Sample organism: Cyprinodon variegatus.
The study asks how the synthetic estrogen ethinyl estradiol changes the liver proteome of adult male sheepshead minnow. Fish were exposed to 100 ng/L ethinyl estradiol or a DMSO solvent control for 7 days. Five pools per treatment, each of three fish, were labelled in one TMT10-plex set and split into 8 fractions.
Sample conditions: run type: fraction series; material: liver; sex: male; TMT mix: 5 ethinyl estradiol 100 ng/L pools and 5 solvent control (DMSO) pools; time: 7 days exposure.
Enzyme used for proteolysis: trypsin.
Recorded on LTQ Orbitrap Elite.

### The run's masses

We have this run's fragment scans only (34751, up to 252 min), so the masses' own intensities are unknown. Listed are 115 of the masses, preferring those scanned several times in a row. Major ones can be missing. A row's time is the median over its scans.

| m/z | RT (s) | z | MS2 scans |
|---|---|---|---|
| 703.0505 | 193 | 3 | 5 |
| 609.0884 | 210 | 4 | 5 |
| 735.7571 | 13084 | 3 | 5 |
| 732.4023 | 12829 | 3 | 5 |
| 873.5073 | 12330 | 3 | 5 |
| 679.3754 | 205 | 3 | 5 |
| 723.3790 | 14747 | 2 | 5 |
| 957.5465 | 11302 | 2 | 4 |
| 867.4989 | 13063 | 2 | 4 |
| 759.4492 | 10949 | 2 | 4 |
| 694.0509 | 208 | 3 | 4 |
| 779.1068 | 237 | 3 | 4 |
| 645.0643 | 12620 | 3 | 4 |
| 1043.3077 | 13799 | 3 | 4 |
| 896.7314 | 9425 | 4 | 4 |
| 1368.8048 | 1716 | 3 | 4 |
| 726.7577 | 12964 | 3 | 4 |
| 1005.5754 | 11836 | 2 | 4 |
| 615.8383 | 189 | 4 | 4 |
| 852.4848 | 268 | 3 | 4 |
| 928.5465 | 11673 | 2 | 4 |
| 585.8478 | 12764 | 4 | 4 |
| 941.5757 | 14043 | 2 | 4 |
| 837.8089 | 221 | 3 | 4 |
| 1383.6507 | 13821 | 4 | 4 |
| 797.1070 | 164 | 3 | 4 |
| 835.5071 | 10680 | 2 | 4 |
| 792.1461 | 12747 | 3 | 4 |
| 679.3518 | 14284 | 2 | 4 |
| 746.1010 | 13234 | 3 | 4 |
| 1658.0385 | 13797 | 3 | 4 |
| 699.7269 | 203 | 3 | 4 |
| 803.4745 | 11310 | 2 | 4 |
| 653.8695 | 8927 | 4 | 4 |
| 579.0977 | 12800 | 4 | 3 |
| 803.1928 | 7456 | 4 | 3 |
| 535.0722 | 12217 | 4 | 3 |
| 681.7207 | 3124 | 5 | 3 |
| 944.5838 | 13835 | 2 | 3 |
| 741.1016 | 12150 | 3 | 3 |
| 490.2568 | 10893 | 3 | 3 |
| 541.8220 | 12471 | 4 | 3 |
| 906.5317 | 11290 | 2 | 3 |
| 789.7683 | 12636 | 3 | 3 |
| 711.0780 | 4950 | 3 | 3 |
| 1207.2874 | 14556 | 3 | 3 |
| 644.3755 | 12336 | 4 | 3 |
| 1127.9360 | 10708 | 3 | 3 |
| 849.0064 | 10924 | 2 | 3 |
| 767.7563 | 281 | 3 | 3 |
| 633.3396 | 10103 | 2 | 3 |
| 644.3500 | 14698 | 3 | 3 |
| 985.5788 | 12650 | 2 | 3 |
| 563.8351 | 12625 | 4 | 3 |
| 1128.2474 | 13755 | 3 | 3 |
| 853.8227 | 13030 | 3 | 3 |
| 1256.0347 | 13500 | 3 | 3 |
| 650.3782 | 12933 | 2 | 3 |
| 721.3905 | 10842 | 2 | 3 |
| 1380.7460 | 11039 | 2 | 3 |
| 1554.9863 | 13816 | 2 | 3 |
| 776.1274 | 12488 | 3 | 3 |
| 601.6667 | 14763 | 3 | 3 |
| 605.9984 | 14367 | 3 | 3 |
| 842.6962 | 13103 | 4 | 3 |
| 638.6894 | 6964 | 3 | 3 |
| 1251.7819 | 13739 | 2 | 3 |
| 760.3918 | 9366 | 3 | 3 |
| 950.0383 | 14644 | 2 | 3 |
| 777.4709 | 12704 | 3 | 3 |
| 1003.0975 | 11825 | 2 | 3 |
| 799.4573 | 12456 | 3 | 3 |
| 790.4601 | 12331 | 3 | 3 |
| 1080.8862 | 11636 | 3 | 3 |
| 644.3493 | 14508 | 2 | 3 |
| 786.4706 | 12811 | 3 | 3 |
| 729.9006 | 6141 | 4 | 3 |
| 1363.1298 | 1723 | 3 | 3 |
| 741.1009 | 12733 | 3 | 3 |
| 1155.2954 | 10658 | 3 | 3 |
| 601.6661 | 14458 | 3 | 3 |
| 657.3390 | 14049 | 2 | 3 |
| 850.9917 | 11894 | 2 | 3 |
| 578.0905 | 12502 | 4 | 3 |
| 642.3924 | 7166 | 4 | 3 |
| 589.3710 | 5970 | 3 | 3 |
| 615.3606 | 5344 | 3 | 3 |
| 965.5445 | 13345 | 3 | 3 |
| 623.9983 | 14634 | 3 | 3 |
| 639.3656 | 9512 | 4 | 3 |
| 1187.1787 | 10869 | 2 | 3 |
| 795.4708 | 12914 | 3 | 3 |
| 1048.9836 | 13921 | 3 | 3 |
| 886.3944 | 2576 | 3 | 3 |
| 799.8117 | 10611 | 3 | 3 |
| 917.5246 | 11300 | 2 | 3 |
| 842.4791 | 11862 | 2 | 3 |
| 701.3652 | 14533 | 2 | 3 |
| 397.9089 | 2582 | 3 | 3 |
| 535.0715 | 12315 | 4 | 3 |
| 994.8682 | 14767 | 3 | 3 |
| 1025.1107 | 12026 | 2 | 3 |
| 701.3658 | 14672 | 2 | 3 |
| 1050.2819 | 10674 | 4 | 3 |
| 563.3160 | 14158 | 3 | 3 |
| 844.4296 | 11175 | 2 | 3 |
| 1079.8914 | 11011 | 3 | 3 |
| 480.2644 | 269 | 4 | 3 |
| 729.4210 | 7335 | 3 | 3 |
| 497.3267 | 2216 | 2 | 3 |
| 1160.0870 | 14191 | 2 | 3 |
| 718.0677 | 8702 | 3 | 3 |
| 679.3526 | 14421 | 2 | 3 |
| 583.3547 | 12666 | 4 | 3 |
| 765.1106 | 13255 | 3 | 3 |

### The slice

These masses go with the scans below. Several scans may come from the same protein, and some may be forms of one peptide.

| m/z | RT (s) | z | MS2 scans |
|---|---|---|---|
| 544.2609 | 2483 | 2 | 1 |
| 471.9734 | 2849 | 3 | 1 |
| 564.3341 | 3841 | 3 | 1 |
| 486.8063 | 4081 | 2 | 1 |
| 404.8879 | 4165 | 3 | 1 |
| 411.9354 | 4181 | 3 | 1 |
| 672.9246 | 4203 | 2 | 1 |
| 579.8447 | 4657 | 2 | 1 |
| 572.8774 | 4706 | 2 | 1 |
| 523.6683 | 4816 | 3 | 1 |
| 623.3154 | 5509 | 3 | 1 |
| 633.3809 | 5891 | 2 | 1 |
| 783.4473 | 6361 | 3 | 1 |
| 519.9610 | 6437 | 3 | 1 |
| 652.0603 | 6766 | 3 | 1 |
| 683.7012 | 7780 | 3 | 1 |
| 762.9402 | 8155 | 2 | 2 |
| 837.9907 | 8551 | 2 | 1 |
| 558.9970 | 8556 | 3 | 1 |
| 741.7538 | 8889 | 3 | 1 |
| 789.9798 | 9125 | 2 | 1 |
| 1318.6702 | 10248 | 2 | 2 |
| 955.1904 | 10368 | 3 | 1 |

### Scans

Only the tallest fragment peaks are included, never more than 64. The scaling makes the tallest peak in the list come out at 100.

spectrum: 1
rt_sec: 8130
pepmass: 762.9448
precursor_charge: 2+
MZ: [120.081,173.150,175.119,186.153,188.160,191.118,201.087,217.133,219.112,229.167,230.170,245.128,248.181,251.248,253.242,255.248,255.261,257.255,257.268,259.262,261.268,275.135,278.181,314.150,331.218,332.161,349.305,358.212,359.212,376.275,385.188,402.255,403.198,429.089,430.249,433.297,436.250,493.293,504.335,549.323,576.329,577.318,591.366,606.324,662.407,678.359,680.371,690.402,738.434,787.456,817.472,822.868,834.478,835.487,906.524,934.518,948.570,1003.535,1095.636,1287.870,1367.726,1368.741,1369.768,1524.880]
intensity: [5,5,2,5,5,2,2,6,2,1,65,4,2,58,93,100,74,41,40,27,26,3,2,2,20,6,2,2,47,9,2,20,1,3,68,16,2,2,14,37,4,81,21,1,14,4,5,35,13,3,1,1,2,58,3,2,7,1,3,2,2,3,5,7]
Peptide: (+229.16)-EAFLPFSAGK(+229.16)
Conf.: 0.99
Peaks accounted for: 376.28 [y(1)]; 433.30 [y(2)]; 504.34 [y(3)]; 591.37 [y(4)]; 738.43 [y(5)]; 835.49 [y(6)]; 948.57 [y(7)]; 1095.64 [y(8)]; 359.21 [b(1)]; 430.25 [b(2)]; 577.32 [b(3)]; 690.40 [b(4)]; 787.46 [b(5)]; 934.52 [b(6)]; 817.47 [y(6)-18]; 1003.54 [b(7)-18]; 331.22 [a(1)]; 402.26 [a(2)]; 549.32 [a(3)]; 662.41 [a(4)]; 906.52 [a(6)]; 1524.88 [prec]; 191.12 [int. AF-28]; 217.13 [int. PF-28]; 219.11 [int. AF]; 245.13 [int. PF]; 314.15 [int. PFS-18]; 332.16 [int. PFS]; 358.21 [int. FLP]; 403.20 [int. PFSA]; 120.08 [Imm-F]; 230.17 [intact tag]

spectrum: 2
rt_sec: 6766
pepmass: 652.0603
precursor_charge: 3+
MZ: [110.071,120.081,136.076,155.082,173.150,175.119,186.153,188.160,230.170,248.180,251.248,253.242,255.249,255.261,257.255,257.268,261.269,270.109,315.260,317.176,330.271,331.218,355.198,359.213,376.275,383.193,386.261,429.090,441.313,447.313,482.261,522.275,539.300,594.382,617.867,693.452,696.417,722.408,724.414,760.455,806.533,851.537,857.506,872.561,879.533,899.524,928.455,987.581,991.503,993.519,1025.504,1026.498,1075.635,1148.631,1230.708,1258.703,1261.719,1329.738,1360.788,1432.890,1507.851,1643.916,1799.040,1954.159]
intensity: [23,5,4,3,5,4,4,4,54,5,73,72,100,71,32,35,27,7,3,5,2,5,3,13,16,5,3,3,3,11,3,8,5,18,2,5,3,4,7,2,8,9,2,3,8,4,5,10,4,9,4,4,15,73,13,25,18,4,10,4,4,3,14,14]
Peptide: (+229.16)-EYK(+229.16)PGDLVFAK(+229.16)
Conf.: 0.99
Peaks accounted for: 376.28 [y(1)]; 447.31 [y(2)]; 594.38 [y(3)]; 693.45 [y(4)]; 806.53 [y(5)]; 1075.64 [y(8)]; 1432.89 [y(9)]; 359.21 [b(1)]; 522.28 [b(2)]; 879.53 [b(3)]; 1148.63 [b(6)]; 1261.72 [b(7)]; 1360.79 [b(8)]; 1507.85 [b(9)]; 331.22 [a(1)]; 851.54 [a(3)]; 1954.16 [prec]; 270.11 [int. PGD]; 383.19 [int. PGDL]; 482.26 [int. PGDLV]; 120.08 [Imm-F]; 136.08 [Imm-Y]; 230.17 [intact tag]

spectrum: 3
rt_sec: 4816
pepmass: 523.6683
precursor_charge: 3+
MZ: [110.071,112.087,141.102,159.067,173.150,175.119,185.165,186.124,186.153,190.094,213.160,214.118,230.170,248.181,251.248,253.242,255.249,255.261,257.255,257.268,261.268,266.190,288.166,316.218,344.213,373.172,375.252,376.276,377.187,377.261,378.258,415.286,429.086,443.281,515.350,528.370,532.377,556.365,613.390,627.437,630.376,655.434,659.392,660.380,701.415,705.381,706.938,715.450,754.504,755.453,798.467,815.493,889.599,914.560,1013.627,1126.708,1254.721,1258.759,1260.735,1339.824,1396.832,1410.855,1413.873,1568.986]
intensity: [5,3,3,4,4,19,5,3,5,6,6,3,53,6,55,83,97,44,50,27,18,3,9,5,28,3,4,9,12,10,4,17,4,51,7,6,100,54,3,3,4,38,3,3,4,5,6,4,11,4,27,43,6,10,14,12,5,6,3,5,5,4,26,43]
Peptide: (+229.16)-NVIVVPADK(+229.16)R
Conf.: 0.99
Peaks accounted for: 175.12 [y(1)]; 532.38 [y(2)]; 815.49 [y(5)]; 914.56 [y(6)]; 1013.63 [y(7)]; 1126.71 [y(8)]; 613.39 [y(9)^2+]; 344.21 [b(1)]; 443.28 [b(2)]; 556.37 [b(3)]; 655.43 [b(4)]; 754.50 [b(5)]; 515.35 [y(2)-17]; 630.38 [y(3)-17]; 701.42 [y(4)-17]; 798.47 [y(5)-17]; 316.22 [a(1)]; 415.29 [a(2)]; 528.37 [a(3)]; 627.44 [a(4)]; 1568.99 [prec]; 185.17 [int. VI-28]; 213.16 [int. VI]; 112.09 [Imm-R-17]; 230.17 [intact tag]

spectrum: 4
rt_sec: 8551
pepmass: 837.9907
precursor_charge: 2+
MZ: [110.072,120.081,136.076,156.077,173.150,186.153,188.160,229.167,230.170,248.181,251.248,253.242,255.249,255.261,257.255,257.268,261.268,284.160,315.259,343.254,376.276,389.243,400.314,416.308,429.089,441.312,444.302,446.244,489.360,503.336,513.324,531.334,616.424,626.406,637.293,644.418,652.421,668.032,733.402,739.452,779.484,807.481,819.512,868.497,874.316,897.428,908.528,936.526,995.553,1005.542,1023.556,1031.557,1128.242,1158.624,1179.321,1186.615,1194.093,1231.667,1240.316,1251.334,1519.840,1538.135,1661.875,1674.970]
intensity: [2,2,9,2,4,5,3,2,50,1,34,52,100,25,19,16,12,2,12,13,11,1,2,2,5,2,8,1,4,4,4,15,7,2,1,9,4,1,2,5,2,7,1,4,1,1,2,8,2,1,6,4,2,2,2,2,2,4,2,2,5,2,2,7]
Peptide: (+229.16)-LTSLYESYIK(+229.16)
Conf.: 0.99
Peaks accounted for: 376.28 [y(1)]; 489.36 [y(2)]; 652.42 [y(3)]; 739.45 [y(4)]; 868.50 [y(5)]; 1031.56 [y(6)]; 1231.67 [y(8)]; 343.25 [b(1)]; 444.30 [b(2)]; 531.33 [b(3)]; 644.42 [b(4)]; 807.48 [b(5)]; 936.53 [b(6)]; 1023.56 [b(7)]; 1186.62 [b(8)]; 513.32 [b(3)-18]; 626.41 [b(4)-18]; 1005.54 [b(7)-18]; 315.26 [a(1)]; 416.31 [a(2)]; 503.34 [a(3)]; 616.42 [a(4)]; 779.48 [a(5)]; 908.53 [a(6)]; 1158.62 [a(8)]; 1674.97 [prec]; 136.08 [Imm-Y]; 230.17 [intact tag]

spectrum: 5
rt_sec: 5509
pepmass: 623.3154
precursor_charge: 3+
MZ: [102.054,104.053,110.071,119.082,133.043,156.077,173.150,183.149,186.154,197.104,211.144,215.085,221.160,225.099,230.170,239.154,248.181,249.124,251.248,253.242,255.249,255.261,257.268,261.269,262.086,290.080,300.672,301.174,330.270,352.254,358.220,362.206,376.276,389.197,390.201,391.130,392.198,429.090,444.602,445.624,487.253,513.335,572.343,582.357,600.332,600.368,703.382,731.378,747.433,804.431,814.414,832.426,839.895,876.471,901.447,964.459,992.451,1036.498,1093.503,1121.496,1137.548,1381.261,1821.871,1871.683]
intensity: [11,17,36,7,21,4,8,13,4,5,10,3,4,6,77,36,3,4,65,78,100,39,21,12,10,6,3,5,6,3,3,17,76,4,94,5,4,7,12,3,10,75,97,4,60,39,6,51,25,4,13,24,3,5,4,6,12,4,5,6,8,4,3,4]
Peptide: (+229.16)-C(+57.02)PIMTC(+57.02)EFSHK(+229.16)
Conf.: 0.99
Peaks accounted for: 376.28 [y(1)]; 513.34 [y(2)]; 600.37 [y(3)]; 747.43 [y(4)]; 876.47 [y(5)]; 1036.50 [y(6)]; 1137.55 [y(7)]; 390.20 [b(1)]; 487.25 [b(2)]; 600.33 [b(3)]; 731.38 [b(4)]; 832.43 [b(5)]; 992.45 [b(6)]; 1121.50 [b(7)]; 582.36 [y(3)-18]; 814.41 [b(5)-18]; 362.21 [a(1)]; 572.34 [a(3)]; 703.38 [a(4)]; 804.43 [a(5)]; 964.46 [a(6)]; 1093.50 [a(7)]; 183.15 [int. PI-28]; 197.10 [int. SH-28]; 211.14 [int. PI]; 225.10 [int. SH]; 262.09 [int. TC(+57.02)]; 290.08 [int. C(+57.02)E]; 391.13 [int. TC(+57.02)E]; 102.05 [Imm-E]; 104.05 [Imm-M]; 110.07 [Imm-H]; 133.04 [Imm-C(cam)]; 230.17 [intact tag]

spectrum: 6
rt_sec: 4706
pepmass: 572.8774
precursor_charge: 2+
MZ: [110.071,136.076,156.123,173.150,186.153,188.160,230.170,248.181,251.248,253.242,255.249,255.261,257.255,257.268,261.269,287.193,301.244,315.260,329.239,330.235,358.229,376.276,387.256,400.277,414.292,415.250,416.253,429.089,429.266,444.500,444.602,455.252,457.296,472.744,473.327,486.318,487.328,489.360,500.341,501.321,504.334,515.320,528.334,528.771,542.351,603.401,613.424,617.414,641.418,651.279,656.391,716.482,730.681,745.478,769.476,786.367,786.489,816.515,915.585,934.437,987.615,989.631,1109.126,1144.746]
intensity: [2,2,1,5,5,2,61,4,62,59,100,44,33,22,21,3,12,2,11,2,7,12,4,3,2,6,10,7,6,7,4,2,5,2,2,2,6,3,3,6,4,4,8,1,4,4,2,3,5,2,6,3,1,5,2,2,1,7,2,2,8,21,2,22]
Peptide: (+229.16)-VAGALQK(+229.16)
Conf.: 0.90
Peaks accounted for: 376.28 [y(1)]; 504.33 [y(2)]; 617.41 [y(3)]; 745.48 [y(5)]; 816.52 [y(6)]; 329.24 [b(1)]; 400.28 [b(2)]; 457.30 [b(3)]; 528.33 [b(4)]; 641.42 [b(5)]; 769.48 [b(6)]; 301.24 [a(1)]; 500.34 [a(4)]; 613.42 [a(5)]; 1144.75 [prec]; 230.17 [intact tag]

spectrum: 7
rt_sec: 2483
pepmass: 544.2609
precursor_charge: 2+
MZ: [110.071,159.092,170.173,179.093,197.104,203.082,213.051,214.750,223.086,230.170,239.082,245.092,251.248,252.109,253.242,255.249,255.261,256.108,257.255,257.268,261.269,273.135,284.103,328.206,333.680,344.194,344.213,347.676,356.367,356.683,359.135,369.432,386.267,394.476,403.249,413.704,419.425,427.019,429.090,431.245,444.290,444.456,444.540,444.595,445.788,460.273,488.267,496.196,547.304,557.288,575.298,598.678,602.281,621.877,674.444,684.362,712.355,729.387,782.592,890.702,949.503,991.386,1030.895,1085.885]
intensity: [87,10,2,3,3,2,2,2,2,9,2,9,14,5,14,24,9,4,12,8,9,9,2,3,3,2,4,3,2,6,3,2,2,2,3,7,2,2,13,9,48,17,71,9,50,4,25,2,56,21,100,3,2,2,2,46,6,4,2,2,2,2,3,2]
Peptide: (+229.16)-GGSGSHNWG
Conf.: 0.98
Peaks accounted for: 344.21 [b(2)]; 431.25 [b(3)]; 488.27 [b(4)]; 575.30 [b(5)]; 712.36 [b(6)]; 356.68 [b(6)^2+]; 413.70 [b(7)^2+]; 359.14 [y(3)-17]; 496.20 [y(4)-17]; 557.29 [b(5)-18]; 347.68 [b(6)-18^2+]; 403.25 [a(3)]; 460.27 [a(4)]; 547.30 [a(5)]; 684.36 [a(6)]; 110.07 [Imm-H]; 159.09 [Imm-W]; 230.17 [intact tag]

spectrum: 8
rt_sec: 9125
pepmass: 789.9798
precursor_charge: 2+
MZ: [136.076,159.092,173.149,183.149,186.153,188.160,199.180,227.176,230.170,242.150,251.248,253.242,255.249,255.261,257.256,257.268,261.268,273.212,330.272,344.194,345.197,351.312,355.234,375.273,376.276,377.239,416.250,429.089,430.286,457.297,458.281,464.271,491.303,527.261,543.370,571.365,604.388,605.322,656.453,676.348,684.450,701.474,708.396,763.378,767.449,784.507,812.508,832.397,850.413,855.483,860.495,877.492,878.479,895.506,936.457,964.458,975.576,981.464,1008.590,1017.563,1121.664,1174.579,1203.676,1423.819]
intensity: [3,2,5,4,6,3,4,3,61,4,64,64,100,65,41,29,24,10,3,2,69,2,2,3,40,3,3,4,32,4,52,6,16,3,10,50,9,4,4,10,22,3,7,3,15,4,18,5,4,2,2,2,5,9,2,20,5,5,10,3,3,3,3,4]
Peptide: (+229.16)-DIIIQYLDK(+229.16)
Conf.: 0.99
Peaks accounted for: 376.28 [y(1)]; 491.30 [y(2)]; 604.39 [y(3)]; 767.45 [y(4)]; 895.51 [y(5)]; 1008.59 [y(6)]; 345.20 [b(1)]; 458.28 [b(2)]; 571.37 [b(3)]; 684.45 [b(4)]; 812.51 [b(5)]; 975.58 [b(6)]; 1203.68 [b(8)]; 877.49 [y(5)-18]; 878.48 [y(5)-17]; 430.29 [a(2)]; 543.37 [a(3)]; 656.45 [a(4)]; 355.23 [int. IIQ]; 136.08 [Imm-Y]; 230.17 [intact tag]

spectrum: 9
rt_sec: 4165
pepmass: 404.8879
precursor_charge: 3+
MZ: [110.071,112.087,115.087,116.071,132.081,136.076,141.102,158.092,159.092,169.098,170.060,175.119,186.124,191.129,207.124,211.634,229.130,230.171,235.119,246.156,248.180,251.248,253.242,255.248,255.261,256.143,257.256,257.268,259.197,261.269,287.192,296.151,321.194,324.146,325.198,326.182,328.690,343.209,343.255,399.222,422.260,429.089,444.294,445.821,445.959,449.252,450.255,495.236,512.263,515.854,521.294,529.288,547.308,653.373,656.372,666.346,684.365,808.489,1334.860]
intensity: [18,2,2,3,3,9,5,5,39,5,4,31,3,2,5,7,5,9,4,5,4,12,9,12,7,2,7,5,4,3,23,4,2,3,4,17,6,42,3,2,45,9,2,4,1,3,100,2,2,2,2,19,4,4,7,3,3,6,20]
Peptide: (+229.16)-GYPHWPAR
Conf.: 0.99
Peaks accounted for: 175.12 [y(1)]; 246.16 [y(2)]; 343.21 [y(3)]; 529.29 [y(4)]; 666.35 [y(5)]; 287.19 [b(1)]; 450.26 [b(2)]; 547.31 [b(3)]; 684.37 [b(4)]; 158.09 [y(1)-17]; 229.13 [y(2)-17]; 325.20 [y(3)-18]; 326.18 [y(3)-17]; 512.26 [y(4)-17]; 259.20 [a(1)]; 422.26 [a(2)]; 656.37 [a(4)]; 141.10 [int. PA-28]; 169.10 [int. PA]; 207.12 [int. PH-28]; 235.12 [int. PH]; 296.15 [int. HW-28]; 324.15 [int. HW]; 110.07 [Imm-H]; 112.09 [Imm-R-17]; 136.08 [Imm-Y]; 159.09 [Imm-W]; 230.17 [intact tag]

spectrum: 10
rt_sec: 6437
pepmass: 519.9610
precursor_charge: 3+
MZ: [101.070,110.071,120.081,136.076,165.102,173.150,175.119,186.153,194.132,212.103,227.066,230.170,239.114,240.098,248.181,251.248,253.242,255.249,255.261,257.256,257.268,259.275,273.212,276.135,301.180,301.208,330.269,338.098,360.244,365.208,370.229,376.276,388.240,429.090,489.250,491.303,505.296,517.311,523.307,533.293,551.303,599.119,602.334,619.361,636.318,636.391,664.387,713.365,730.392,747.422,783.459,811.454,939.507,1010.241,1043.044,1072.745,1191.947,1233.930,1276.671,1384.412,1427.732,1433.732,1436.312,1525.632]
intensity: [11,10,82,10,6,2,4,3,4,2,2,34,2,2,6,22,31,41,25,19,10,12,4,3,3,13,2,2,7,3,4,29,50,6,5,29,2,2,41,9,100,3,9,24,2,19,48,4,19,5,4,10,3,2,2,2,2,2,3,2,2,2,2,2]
Peptide: (+229.16)-ASYLFQQDK(+229.16)
Conf.: 0.99
Peaks accounted for: 376.28 [y(1)]; 491.30 [y(2)]; 619.36 [y(3)]; 747.42 [y(4)]; 301.21 [b(1)]; 388.24 [b(2)]; 551.30 [b(3)]; 664.39 [b(4)]; 811.45 [b(5)]; 939.51 [b(6)]; 602.33 [y(3)-17]; 301.18 [y(3)-18^2+]; 730.39 [y(4)-17]; 365.21 [y(4)-18^2+]; 370.23 [b(2)-18]; 533.29 [b(3)-18]; 273.21 [a(1)]; 360.24 [a(2)]; 523.31 [a(3)]; 636.39 [a(4)]; 783.46 [a(5)]; 276.14 [int. FQ]; 101.07 [Imm-Q]; 120.08 [Imm-F]; 136.08 [Imm-Y]; 230.17 [intact tag]

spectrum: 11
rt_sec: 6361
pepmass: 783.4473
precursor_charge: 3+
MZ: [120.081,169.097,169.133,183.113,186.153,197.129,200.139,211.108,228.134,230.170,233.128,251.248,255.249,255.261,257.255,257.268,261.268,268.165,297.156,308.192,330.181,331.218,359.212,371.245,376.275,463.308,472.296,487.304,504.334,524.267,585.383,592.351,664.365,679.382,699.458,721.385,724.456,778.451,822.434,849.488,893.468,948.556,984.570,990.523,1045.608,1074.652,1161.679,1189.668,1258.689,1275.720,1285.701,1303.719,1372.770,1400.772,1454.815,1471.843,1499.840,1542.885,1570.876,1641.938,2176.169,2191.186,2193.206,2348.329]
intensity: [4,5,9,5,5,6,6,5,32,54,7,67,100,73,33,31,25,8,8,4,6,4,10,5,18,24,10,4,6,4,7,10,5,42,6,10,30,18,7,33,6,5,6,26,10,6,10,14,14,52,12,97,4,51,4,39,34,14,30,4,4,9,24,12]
Peptide: (+229.16)-ELLRPYTSNPVAVSESK(+229.16)
Conf.: 0.99
Peaks accounted for: 376.28 [y(1)]; 463.31 [y(2)]; 592.35 [y(3)]; 679.38 [y(4)]; 778.45 [y(5)]; 849.49 [y(6)]; 948.56 [y(7)]; 1045.61 [y(8)]; 359.21 [b(1)]; 472.30 [b(2)]; 585.38 [b(3)]; 371.25 [b(4)^2+]; 1189.67 [b(8)]; 1303.72 [b(9)]; 1400.77 [b(10)]; 1499.84 [b(11)]; 1570.88 [b(12)]; 724.46 [b(4)-17]; 984.57 [b(6)-17]; 1285.70 [b(9)-18]; 331.22 [a(1)]; 1161.68 [a(8)]; 1275.72 [a(9)]; 1372.77 [a(10)]; 1471.84 [a(11)]; 1542.89 [a(12)]; 2348.33 [prec]; 268.17 [int. PVA]; 230.17 [intact tag]

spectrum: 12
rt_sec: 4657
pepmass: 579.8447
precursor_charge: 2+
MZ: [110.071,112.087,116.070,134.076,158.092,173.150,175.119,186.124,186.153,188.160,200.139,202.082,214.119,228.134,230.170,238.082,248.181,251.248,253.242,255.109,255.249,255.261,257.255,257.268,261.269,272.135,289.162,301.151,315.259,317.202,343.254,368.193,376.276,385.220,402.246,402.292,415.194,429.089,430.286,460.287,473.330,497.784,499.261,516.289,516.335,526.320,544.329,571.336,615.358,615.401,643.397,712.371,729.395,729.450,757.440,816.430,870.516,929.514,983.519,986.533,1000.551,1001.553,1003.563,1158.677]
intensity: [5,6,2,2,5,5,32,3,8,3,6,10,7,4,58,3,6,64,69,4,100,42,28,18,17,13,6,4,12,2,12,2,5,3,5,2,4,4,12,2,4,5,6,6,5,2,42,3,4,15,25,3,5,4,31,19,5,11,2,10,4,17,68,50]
Peptide: (+229.16)-LSNVNLNR
Conf.: 0.99
Peaks accounted for: 175.12 [y(1)]; 289.16 [y(2)]; 402.25 [y(3)]; 516.29 [y(4)]; 615.36 [y(5)]; 729.40 [y(6)]; 816.43 [y(7)]; 343.25 [b(1)]; 430.29 [b(2)]; 544.33 [b(3)]; 643.40 [b(4)]; 757.44 [b(5)]; 870.52 [b(6)]; 158.09 [y(1)-17]; 272.14 [y(2)-17]; 385.22 [y(3)-17]; 499.26 [y(4)-17]; 712.37 [y(6)-17]; 526.32 [b(3)-18]; 315.26 [a(1)]; 402.29 [a(2)]; 516.34 [a(3)]; 615.40 [a(4)]; 729.45 [a(5)]; 1158.68 [prec]; 301.15 [int. SNV]; 415.19 [int. SNVN]; 112.09 [Imm-R-17]; 230.17 [intact tag]

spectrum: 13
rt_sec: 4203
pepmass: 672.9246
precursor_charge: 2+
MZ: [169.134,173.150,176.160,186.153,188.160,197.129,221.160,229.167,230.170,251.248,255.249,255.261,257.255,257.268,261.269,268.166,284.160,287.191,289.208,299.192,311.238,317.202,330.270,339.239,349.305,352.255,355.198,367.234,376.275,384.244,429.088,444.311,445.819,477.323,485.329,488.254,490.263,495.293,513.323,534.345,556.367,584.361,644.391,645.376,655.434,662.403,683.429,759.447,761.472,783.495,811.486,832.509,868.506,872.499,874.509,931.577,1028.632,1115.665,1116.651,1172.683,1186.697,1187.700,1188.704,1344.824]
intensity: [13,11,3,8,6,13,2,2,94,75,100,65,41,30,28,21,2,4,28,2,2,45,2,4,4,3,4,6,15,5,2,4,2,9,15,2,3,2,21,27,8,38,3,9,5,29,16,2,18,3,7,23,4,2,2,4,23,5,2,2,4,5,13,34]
Peptide: (+229.16)-SPLRQASK(+229.16)
Conf.: 0.98
Peaks accounted for: 376.28 [y(1)]; 534.35 [y(3)]; 662.40 [y(4)]; 931.58 [y(6)]; 1028.63 [y(7)]; 317.20 [b(1)]; 683.43 [b(4)]; 811.49 [b(5)]; 644.39 [y(4)-18]; 645.38 [y(4)-17]; 289.21 [a(1)]; 783.50 [a(5)]; 1344.82 [prec]; 230.17 [intact tag]
Likely co-fragmented peptide: (+229.16)-SPVAVQGTK(+229.16) (2+), giving 477.32 [y(2)]; 513.32 [b(3)]; 584.36 [b(4)]; 761.47 [y(5)]; 832.51 [y(6)]; 868.51 [b(7)]

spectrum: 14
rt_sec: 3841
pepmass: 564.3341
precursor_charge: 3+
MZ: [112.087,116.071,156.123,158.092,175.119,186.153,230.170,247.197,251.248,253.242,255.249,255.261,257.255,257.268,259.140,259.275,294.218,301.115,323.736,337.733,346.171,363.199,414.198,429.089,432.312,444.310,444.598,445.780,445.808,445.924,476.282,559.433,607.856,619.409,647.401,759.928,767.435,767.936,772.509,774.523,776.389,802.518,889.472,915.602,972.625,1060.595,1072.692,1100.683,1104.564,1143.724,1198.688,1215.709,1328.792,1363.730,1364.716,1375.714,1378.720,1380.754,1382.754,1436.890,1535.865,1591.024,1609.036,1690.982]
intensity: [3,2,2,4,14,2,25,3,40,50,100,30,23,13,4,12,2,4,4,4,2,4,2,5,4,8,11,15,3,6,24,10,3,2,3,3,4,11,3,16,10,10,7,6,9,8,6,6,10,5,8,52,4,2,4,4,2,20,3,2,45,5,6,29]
Peptide: (+229.16)-K(+229.16)SQLGQDISTR
Conf.: 0.99
Peaks accounted for: 175.12 [y(1)]; 363.20 [y(3)]; 476.28 [y(4)]; 776.39 [y(7)]; 889.47 [y(8)]; 1104.56 [y(10)]; 294.22 [b(1)^2+]; 337.73 [b(2)^2+]; 802.52 [b(3)]; 915.60 [b(4)]; 972.63 [b(5)]; 1100.68 [b(6)]; 1215.71 [b(7)]; 1328.79 [b(8)]; 158.09 [y(1)-17]; 259.14 [y(2)-17]; 346.17 [y(3)-17]; 1198.69 [b(7)-17]; 559.43 [a(1)]; 774.52 [a(3)]; 1072.69 [a(6)]; 1690.98 [prec]; 301.12 [int. GQD]; 414.20 [int. LGQD]; 112.09 [Imm-R-17]; 230.17 [intact tag]

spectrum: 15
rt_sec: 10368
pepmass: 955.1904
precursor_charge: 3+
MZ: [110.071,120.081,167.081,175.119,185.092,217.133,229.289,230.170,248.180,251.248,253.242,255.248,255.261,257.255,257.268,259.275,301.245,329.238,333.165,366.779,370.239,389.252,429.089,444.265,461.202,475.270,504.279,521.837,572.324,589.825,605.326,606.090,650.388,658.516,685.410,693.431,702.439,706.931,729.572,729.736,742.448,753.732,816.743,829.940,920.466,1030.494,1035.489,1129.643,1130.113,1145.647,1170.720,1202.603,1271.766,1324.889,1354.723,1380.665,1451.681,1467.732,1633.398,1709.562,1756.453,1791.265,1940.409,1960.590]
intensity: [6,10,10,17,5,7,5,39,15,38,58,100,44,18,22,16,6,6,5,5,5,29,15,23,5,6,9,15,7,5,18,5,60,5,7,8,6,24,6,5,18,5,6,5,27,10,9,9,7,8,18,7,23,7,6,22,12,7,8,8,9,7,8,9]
Peptide: (+229.16)-VDQLK(+229.16)QELAPFTDSLDTDTLR
Conf.: 0.99
Peaks accounted for: 175.12 [y(1)]; 389.25 [y(3)]; 504.28 [y(4)]; 605.33 [y(5)]; 920.47 [y(8)]; 1035.49 [y(9)]; 1380.67 [y(12)]; 329.24 [b(1)]; 444.27 [b(2)]; 572.32 [b(3)]; 685.41 [b(4)]; 521.84 [b(5)^2+]; 1170.72 [b(6)]; 650.39 [b(7)^2+]; 706.93 [b(8)^2+]; 742.45 [b(9)^2+]; 1130.11 [b(16)^2+]; 301.25 [a(1)]; 461.20 [int. PFTD]; 120.08 [Imm-F]; 230.17 [intact tag]

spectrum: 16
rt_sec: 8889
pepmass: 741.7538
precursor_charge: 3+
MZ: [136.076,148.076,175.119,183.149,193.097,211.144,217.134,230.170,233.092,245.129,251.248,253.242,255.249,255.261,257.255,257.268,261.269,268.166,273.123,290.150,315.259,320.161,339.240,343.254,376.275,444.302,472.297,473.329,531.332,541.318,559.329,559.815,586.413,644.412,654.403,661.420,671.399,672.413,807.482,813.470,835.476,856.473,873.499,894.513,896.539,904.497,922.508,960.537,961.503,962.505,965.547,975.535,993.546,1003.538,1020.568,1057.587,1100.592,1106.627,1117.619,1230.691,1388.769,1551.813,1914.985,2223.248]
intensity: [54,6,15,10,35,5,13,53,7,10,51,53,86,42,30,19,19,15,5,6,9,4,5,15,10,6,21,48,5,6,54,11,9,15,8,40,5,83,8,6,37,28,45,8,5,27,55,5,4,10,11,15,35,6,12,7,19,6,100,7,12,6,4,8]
Peptide: (+229.16)-LESLYSAIPFPDK(+229.16)ER
Conf.: 0.99
Peaks accounted for: 175.12 [y(1)]; 661.42 [y(3)]; 873.50 [y(5)]; 1020.57 [y(6)]; 1117.62 [y(7)]; 1388.77 [y(10)]; 343.25 [b(1)]; 472.30 [b(2)]; 559.33 [b(3)]; 672.41 [b(4)]; 835.48 [b(5)]; 922.51 [b(6)]; 993.55 [b(7)]; 1106.63 [b(8)]; 856.47 [y(5)-17]; 1003.54 [y(6)-17]; 1100.59 [y(7)-17]; 541.32 [b(3)-18]; 654.40 [b(4)-18]; 904.50 [b(6)-18]; 975.54 [b(7)-18]; 315.26 [a(1)]; 444.30 [a(2)]; 531.33 [a(3)]; 807.48 [a(5)]; 894.51 [a(6)]; 965.55 [a(7)]; 2223.25 [prec]; 183.15 [int. IP-28]; 211.14 [int. IP]; 217.13 [int. PF-28]; 245.13 [int. PF]; 136.08 [Imm-Y]; 230.17 [intact tag]

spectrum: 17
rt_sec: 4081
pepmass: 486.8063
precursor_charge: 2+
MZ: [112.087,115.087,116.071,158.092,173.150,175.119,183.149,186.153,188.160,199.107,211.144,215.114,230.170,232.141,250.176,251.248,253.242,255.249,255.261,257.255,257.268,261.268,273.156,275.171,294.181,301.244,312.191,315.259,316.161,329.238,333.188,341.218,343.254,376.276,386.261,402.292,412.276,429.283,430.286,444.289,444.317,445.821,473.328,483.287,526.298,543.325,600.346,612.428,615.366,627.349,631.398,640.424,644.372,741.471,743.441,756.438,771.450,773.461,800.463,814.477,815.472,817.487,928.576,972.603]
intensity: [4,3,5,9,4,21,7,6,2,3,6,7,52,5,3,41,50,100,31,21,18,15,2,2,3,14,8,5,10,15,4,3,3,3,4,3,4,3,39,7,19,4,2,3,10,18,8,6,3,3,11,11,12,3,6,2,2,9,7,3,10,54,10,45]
Peptide: (+229.16)-VTPLTGR
Conf.: 0.98
Peaks accounted for: 175.12 [y(1)]; 232.14 [y(2)]; 333.19 [y(3)]; 543.33 [y(5)]; 644.37 [y(6)]; 329.24 [b(1)]; 430.29 [b(2)]; 640.42 [b(4)]; 741.47 [b(5)]; 158.09 [y(1)-17]; 215.11 [y(2)-17]; 316.16 [y(3)-17]; 526.30 [y(5)-17]; 627.35 [y(6)-17]; 412.28 [b(2)-18]; 301.24 [a(1)]; 402.29 [a(2)]; 612.43 [a(4)]; 972.60 [prec]; 294.18 [int. TPL-18]; 312.19 [int. TPL]; 112.09 [Imm-R-17]; 230.17 [intact tag]

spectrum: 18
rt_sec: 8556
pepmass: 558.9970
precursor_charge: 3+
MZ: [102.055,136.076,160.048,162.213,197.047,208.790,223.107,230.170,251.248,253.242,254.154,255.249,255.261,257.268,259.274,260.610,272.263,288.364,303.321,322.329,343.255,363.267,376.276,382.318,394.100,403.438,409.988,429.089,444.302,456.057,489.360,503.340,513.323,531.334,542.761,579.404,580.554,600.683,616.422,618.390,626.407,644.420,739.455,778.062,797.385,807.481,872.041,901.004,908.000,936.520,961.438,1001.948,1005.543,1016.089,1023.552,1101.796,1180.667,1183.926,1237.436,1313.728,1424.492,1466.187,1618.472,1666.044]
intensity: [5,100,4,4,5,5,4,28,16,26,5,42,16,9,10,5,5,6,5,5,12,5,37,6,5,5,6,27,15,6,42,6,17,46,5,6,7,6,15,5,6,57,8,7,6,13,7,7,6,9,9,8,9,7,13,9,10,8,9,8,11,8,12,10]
The same neutral mass as scan 4, at another charge and at about the same time. Recurring here: that scan's b(3), b(4), b(5), b(6), b(7), y(1), y(2) and y(4).
Peptide: (+229.16)-LTSLYESYIK(+229.16)
Conf.: 0.99
Peaks accounted for: 376.28 [y(1)]; 489.36 [y(2)]; 739.46 [y(4)]; 343.26 [b(1)]; 444.30 [b(2)]; 531.33 [b(3)]; 644.42 [b(4)]; 807.48 [b(5)]; 936.52 [b(6)]; 1023.55 [b(7)]; 513.32 [b(3)-18]; 626.41 [b(4)-18]; 1005.54 [b(7)-18]; 503.34 [a(3)]; 616.42 [a(4)]; 102.06 [Imm-E]; 136.08 [Imm-Y]; 230.17 [intact tag]

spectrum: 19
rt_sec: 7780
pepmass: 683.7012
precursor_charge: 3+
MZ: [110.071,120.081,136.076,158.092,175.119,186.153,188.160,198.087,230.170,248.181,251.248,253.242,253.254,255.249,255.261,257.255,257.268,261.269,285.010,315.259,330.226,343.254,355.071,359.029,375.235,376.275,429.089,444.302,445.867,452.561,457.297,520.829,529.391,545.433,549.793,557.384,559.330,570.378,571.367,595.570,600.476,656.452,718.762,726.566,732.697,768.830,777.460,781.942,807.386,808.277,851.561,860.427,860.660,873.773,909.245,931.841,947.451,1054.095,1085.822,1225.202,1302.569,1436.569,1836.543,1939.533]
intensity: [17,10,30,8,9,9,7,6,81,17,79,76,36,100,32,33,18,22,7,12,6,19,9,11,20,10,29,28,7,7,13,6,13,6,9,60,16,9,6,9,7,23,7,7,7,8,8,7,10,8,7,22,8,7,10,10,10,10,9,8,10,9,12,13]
Peptide: (+229.16)-LTLVQSGSSSPC(+57.02)LDLSR
Conf.: 0.95
Peaks accounted for: 175.12 [y(1)]; 375.24 [y(3)]; 860.43 [y(7)]; 947.45 [y(8)]; 343.25 [b(1)]; 444.30 [b(2)]; 557.38 [b(3)]; 656.45 [b(4)]; 158.09 [y(1)-17]; 315.26 [a(1)]; 529.39 [a(3)]; 230.17 [intact tag]

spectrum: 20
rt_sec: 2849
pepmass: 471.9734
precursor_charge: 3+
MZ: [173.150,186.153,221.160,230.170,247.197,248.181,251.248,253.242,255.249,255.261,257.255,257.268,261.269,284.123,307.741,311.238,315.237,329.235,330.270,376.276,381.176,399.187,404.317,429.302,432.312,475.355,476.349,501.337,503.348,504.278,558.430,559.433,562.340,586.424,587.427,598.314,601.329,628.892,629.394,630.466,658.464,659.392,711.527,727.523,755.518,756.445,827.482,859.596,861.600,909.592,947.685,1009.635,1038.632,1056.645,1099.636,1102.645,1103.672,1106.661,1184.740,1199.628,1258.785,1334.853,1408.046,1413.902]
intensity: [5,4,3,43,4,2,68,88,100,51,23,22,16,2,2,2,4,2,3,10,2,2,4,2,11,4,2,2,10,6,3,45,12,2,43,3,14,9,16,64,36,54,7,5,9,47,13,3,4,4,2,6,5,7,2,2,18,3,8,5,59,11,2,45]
Peptide: (+229.16)-K(+229.16)APPGEK(+229.16)
Conf.: 0.99
Peaks accounted for: 376.28 [y(1)]; 562.34 [y(3)]; 659.39 [y(4)]; 756.45 [y(5)]; 827.48 [y(6)]; 587.43 [b(1)]; 658.46 [b(2)]; 755.52 [b(3)]; 909.59 [b(5)]; 1038.63 [b(6)]; 559.43 [a(1)]; 630.47 [a(2)]; 727.52 [a(3)]; 1413.90 [prec]; 284.12 [int. PGE]; 381.18 [int. PPGE]; 230.17 [intact tag]

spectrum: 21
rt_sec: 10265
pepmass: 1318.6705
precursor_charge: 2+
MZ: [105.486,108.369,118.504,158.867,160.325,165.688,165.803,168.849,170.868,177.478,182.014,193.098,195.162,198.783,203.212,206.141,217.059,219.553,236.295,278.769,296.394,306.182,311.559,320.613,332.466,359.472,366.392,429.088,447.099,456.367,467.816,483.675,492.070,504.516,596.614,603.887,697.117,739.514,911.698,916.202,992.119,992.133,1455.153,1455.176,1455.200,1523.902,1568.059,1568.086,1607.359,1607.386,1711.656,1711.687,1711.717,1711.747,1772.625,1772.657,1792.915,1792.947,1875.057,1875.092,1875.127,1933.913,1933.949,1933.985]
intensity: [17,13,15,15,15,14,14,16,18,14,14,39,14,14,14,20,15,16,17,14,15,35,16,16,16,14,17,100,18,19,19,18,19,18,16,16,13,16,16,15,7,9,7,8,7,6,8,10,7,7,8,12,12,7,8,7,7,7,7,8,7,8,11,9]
Peptide: unassigned

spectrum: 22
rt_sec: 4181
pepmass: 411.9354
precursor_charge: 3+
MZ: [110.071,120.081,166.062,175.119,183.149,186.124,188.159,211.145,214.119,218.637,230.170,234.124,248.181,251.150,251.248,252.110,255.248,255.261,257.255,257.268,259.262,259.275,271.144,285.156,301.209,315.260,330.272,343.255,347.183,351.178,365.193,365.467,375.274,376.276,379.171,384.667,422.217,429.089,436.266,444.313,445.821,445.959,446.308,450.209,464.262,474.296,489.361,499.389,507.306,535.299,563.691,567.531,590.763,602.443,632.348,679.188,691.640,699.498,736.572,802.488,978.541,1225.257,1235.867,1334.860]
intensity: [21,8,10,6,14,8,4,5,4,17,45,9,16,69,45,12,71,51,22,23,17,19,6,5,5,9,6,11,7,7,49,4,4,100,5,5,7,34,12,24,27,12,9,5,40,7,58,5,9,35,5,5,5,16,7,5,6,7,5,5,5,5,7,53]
Peptide: LHNVAPLIK(+229.16)
Conf.: 0.99
Peaks accounted for: 376.28 [y(1)]; 489.36 [y(2)]; 602.44 [y(3)]; 699.50 [y(4)]; 251.15 [b(2)]; 365.19 [b(3)]; 464.26 [b(4)]; 535.30 [b(5)]; 632.35 [b(6)]; 347.18 [b(3)-18]; 436.27 [a(4)]; 507.31 [a(5)]; 285.16 [int. NVA]; 351.18 [int. HNV]; 422.22 [int. HNVA]; 110.07 [Imm-H]; 230.17 [intact tag]

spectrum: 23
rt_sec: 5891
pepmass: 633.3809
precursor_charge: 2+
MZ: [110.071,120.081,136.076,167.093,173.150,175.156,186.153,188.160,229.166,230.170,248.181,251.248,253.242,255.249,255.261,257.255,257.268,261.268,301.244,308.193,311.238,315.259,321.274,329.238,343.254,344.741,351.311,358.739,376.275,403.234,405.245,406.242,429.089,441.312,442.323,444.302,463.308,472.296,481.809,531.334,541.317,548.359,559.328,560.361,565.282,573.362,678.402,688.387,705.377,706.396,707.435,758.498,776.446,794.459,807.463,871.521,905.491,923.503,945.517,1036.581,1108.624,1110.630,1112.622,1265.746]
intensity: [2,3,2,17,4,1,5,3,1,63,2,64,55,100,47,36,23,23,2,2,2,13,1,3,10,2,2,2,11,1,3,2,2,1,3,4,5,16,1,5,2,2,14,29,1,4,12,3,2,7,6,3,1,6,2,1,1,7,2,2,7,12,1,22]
Peptide: (+229.16)-IESFPSK(+229.16)
Conf.: 0.99
Peaks accounted for: 376.28 [y(1)]; 463.31 [y(2)]; 560.36 [y(3)]; 707.44 [y(4)]; 794.46 [y(5)]; 923.50 [y(6)]; 343.25 [b(1)]; 472.30 [b(2)]; 559.33 [b(3)]; 706.40 [b(4)]; 776.45 [y(5)-18]; 905.49 [y(6)-18]; 541.32 [b(3)-18]; 688.39 [b(4)-18]; 315.26 [a(1)]; 444.30 [a(2)]; 531.33 [a(3)]; 678.40 [a(4)]; 1265.75 [prec]; 120.08 [Imm-F]; 230.17 [intact tag]

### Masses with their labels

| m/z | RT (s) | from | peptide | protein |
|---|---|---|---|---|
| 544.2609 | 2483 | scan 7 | (+229.16)-GGSGSHNWG | SERPINE1 mRNA binding protein 1a (A0A3Q2FRG1) |
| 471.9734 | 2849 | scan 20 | (+229.16)-K(+229.16)APPGEK(+229.16) | Fetuin B (A0A3Q2EC03) |
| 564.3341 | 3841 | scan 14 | (+229.16)-K(+229.16)SQLGQDISTR | Apolipoprotein A-I-like (A0A3Q2G1M8) |
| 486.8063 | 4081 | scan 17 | (+229.16)-VTPLTGR | Apolipoprotein A-I-like (A0A3Q2G1M8) |
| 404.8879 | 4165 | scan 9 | (+229.16)-GYPHWPAR | Heparin binding growth factor (A0A3Q2E4X4) |
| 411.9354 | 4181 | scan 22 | LHNVAPLIK(+229.16) | Glutamate decarboxylase like 1 (A0A3Q2D713) |
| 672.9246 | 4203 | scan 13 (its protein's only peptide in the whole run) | (+229.16)-SPLRQASK(+229.16) | DNA polymerase zeta catalytic subunit (A0A3Q2DKD5) (rests on one peptide) |
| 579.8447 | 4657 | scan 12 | (+229.16)-LSNVNLNR | Fetuin B (A0A3Q2EC03) |
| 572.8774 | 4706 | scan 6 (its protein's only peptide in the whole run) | (+229.16)-VAGALQK(+229.16) | Charged multivesicular body protein 3 (A0A3Q2CGM4) (rests on one peptide) |
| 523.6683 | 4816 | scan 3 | (+229.16)-NVIVVPADK(+229.16)R | Glutamate decarboxylase like 1 (A0A3Q2D713) |
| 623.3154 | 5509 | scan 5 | (+229.16)-C(+57.02)PIMTC(+57.02)EFSHK(+229.16) | Fetuin B (A0A3Q2EC03) |
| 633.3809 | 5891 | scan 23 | (+229.16)-IESFPSK(+229.16) | Zgc:162396 (A0A3Q2EH43) |
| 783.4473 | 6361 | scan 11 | (+229.16)-ELLRPYTSNPVAVSESK(+229.16) | Zgc:162396 (A0A3Q2EH43) |
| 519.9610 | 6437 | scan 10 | (+229.16)-ASYLFQQDK(+229.16) | Glutamate decarboxylase like 1 (A0A3Q2D713) |
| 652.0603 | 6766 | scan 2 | (+229.16)-EYK(+229.16)PGDLVFAK(+229.16) | Heparin binding growth factor (A0A3Q2E4X4) |
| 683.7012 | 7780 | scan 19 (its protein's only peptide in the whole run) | (+229.16)-LTLVQSGSSSPC(+57.02)LDLSR | 4'-phosphopantetheine phosphatase (A0A3Q2FFA9) (rests on one peptide) |
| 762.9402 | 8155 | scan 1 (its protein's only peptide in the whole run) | (+229.16)-EAFLPFSAGK(+229.16) | Cytochrome P450, family 2, subfamily N, polypeptide 13 (A0A3Q2DNG2) (rests on one peptide) |
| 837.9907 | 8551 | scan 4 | (+229.16)-LTSLYESYIK(+229.16) | Apolipoprotein A-I-like (A0A3Q2G1M8) |
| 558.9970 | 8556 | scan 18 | (+229.16)-LTSLYESYIK(+229.16) | Apolipoprotein A-I-like (A0A3Q2G1M8) |
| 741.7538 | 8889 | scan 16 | (+229.16)-LESLYSAIPFPDK(+229.16)ER | Zgc:162396 (A0A3Q2EH43) |
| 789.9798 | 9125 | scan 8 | (+229.16)-DIIIQYLDK(+229.16) | Zgc:162396 (A0A3Q2EH43) |
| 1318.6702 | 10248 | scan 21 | unassigned | - |
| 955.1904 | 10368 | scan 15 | (+229.16)-VDQLK(+229.16)QELAPFTDSLDTDTLR | Apolipoprotein A-I-like (A0A3Q2G1M8) |

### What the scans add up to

- Scans 2 and 9: 2 peptides of Heparin binding growth factor (A0A3Q2E4X4). These scans cover residues 9-19 and 22-29 of its 107 residues.
- Scans 3, 10 and 22: 3 peptides of Glutamate decarboxylase like 1 (A0A3Q2D713). These scans cover residues 216-225, 342-350 and 443-451 of its 502 residues.
- Scans 4, 14, 15, 17 and 18: 4 peptides of Apolipoprotein A-I-like (A0A3Q2G1M8). These scans cover residues 56-66, 133-153, 200-206 and 244-253 of its 255 residues.
- Scans 5, 12 and 20: 3 peptides of Fetuin B (A0A3Q2EC03). These scans cover residues 60-67 and 214-231 of its 504 residues.
- Scans 8, 11, 16 and 23: 4 peptides of Zgc:162396 (A0A3Q2EH43). These scans cover residues 28-36 and 166-204 of its 272 residues.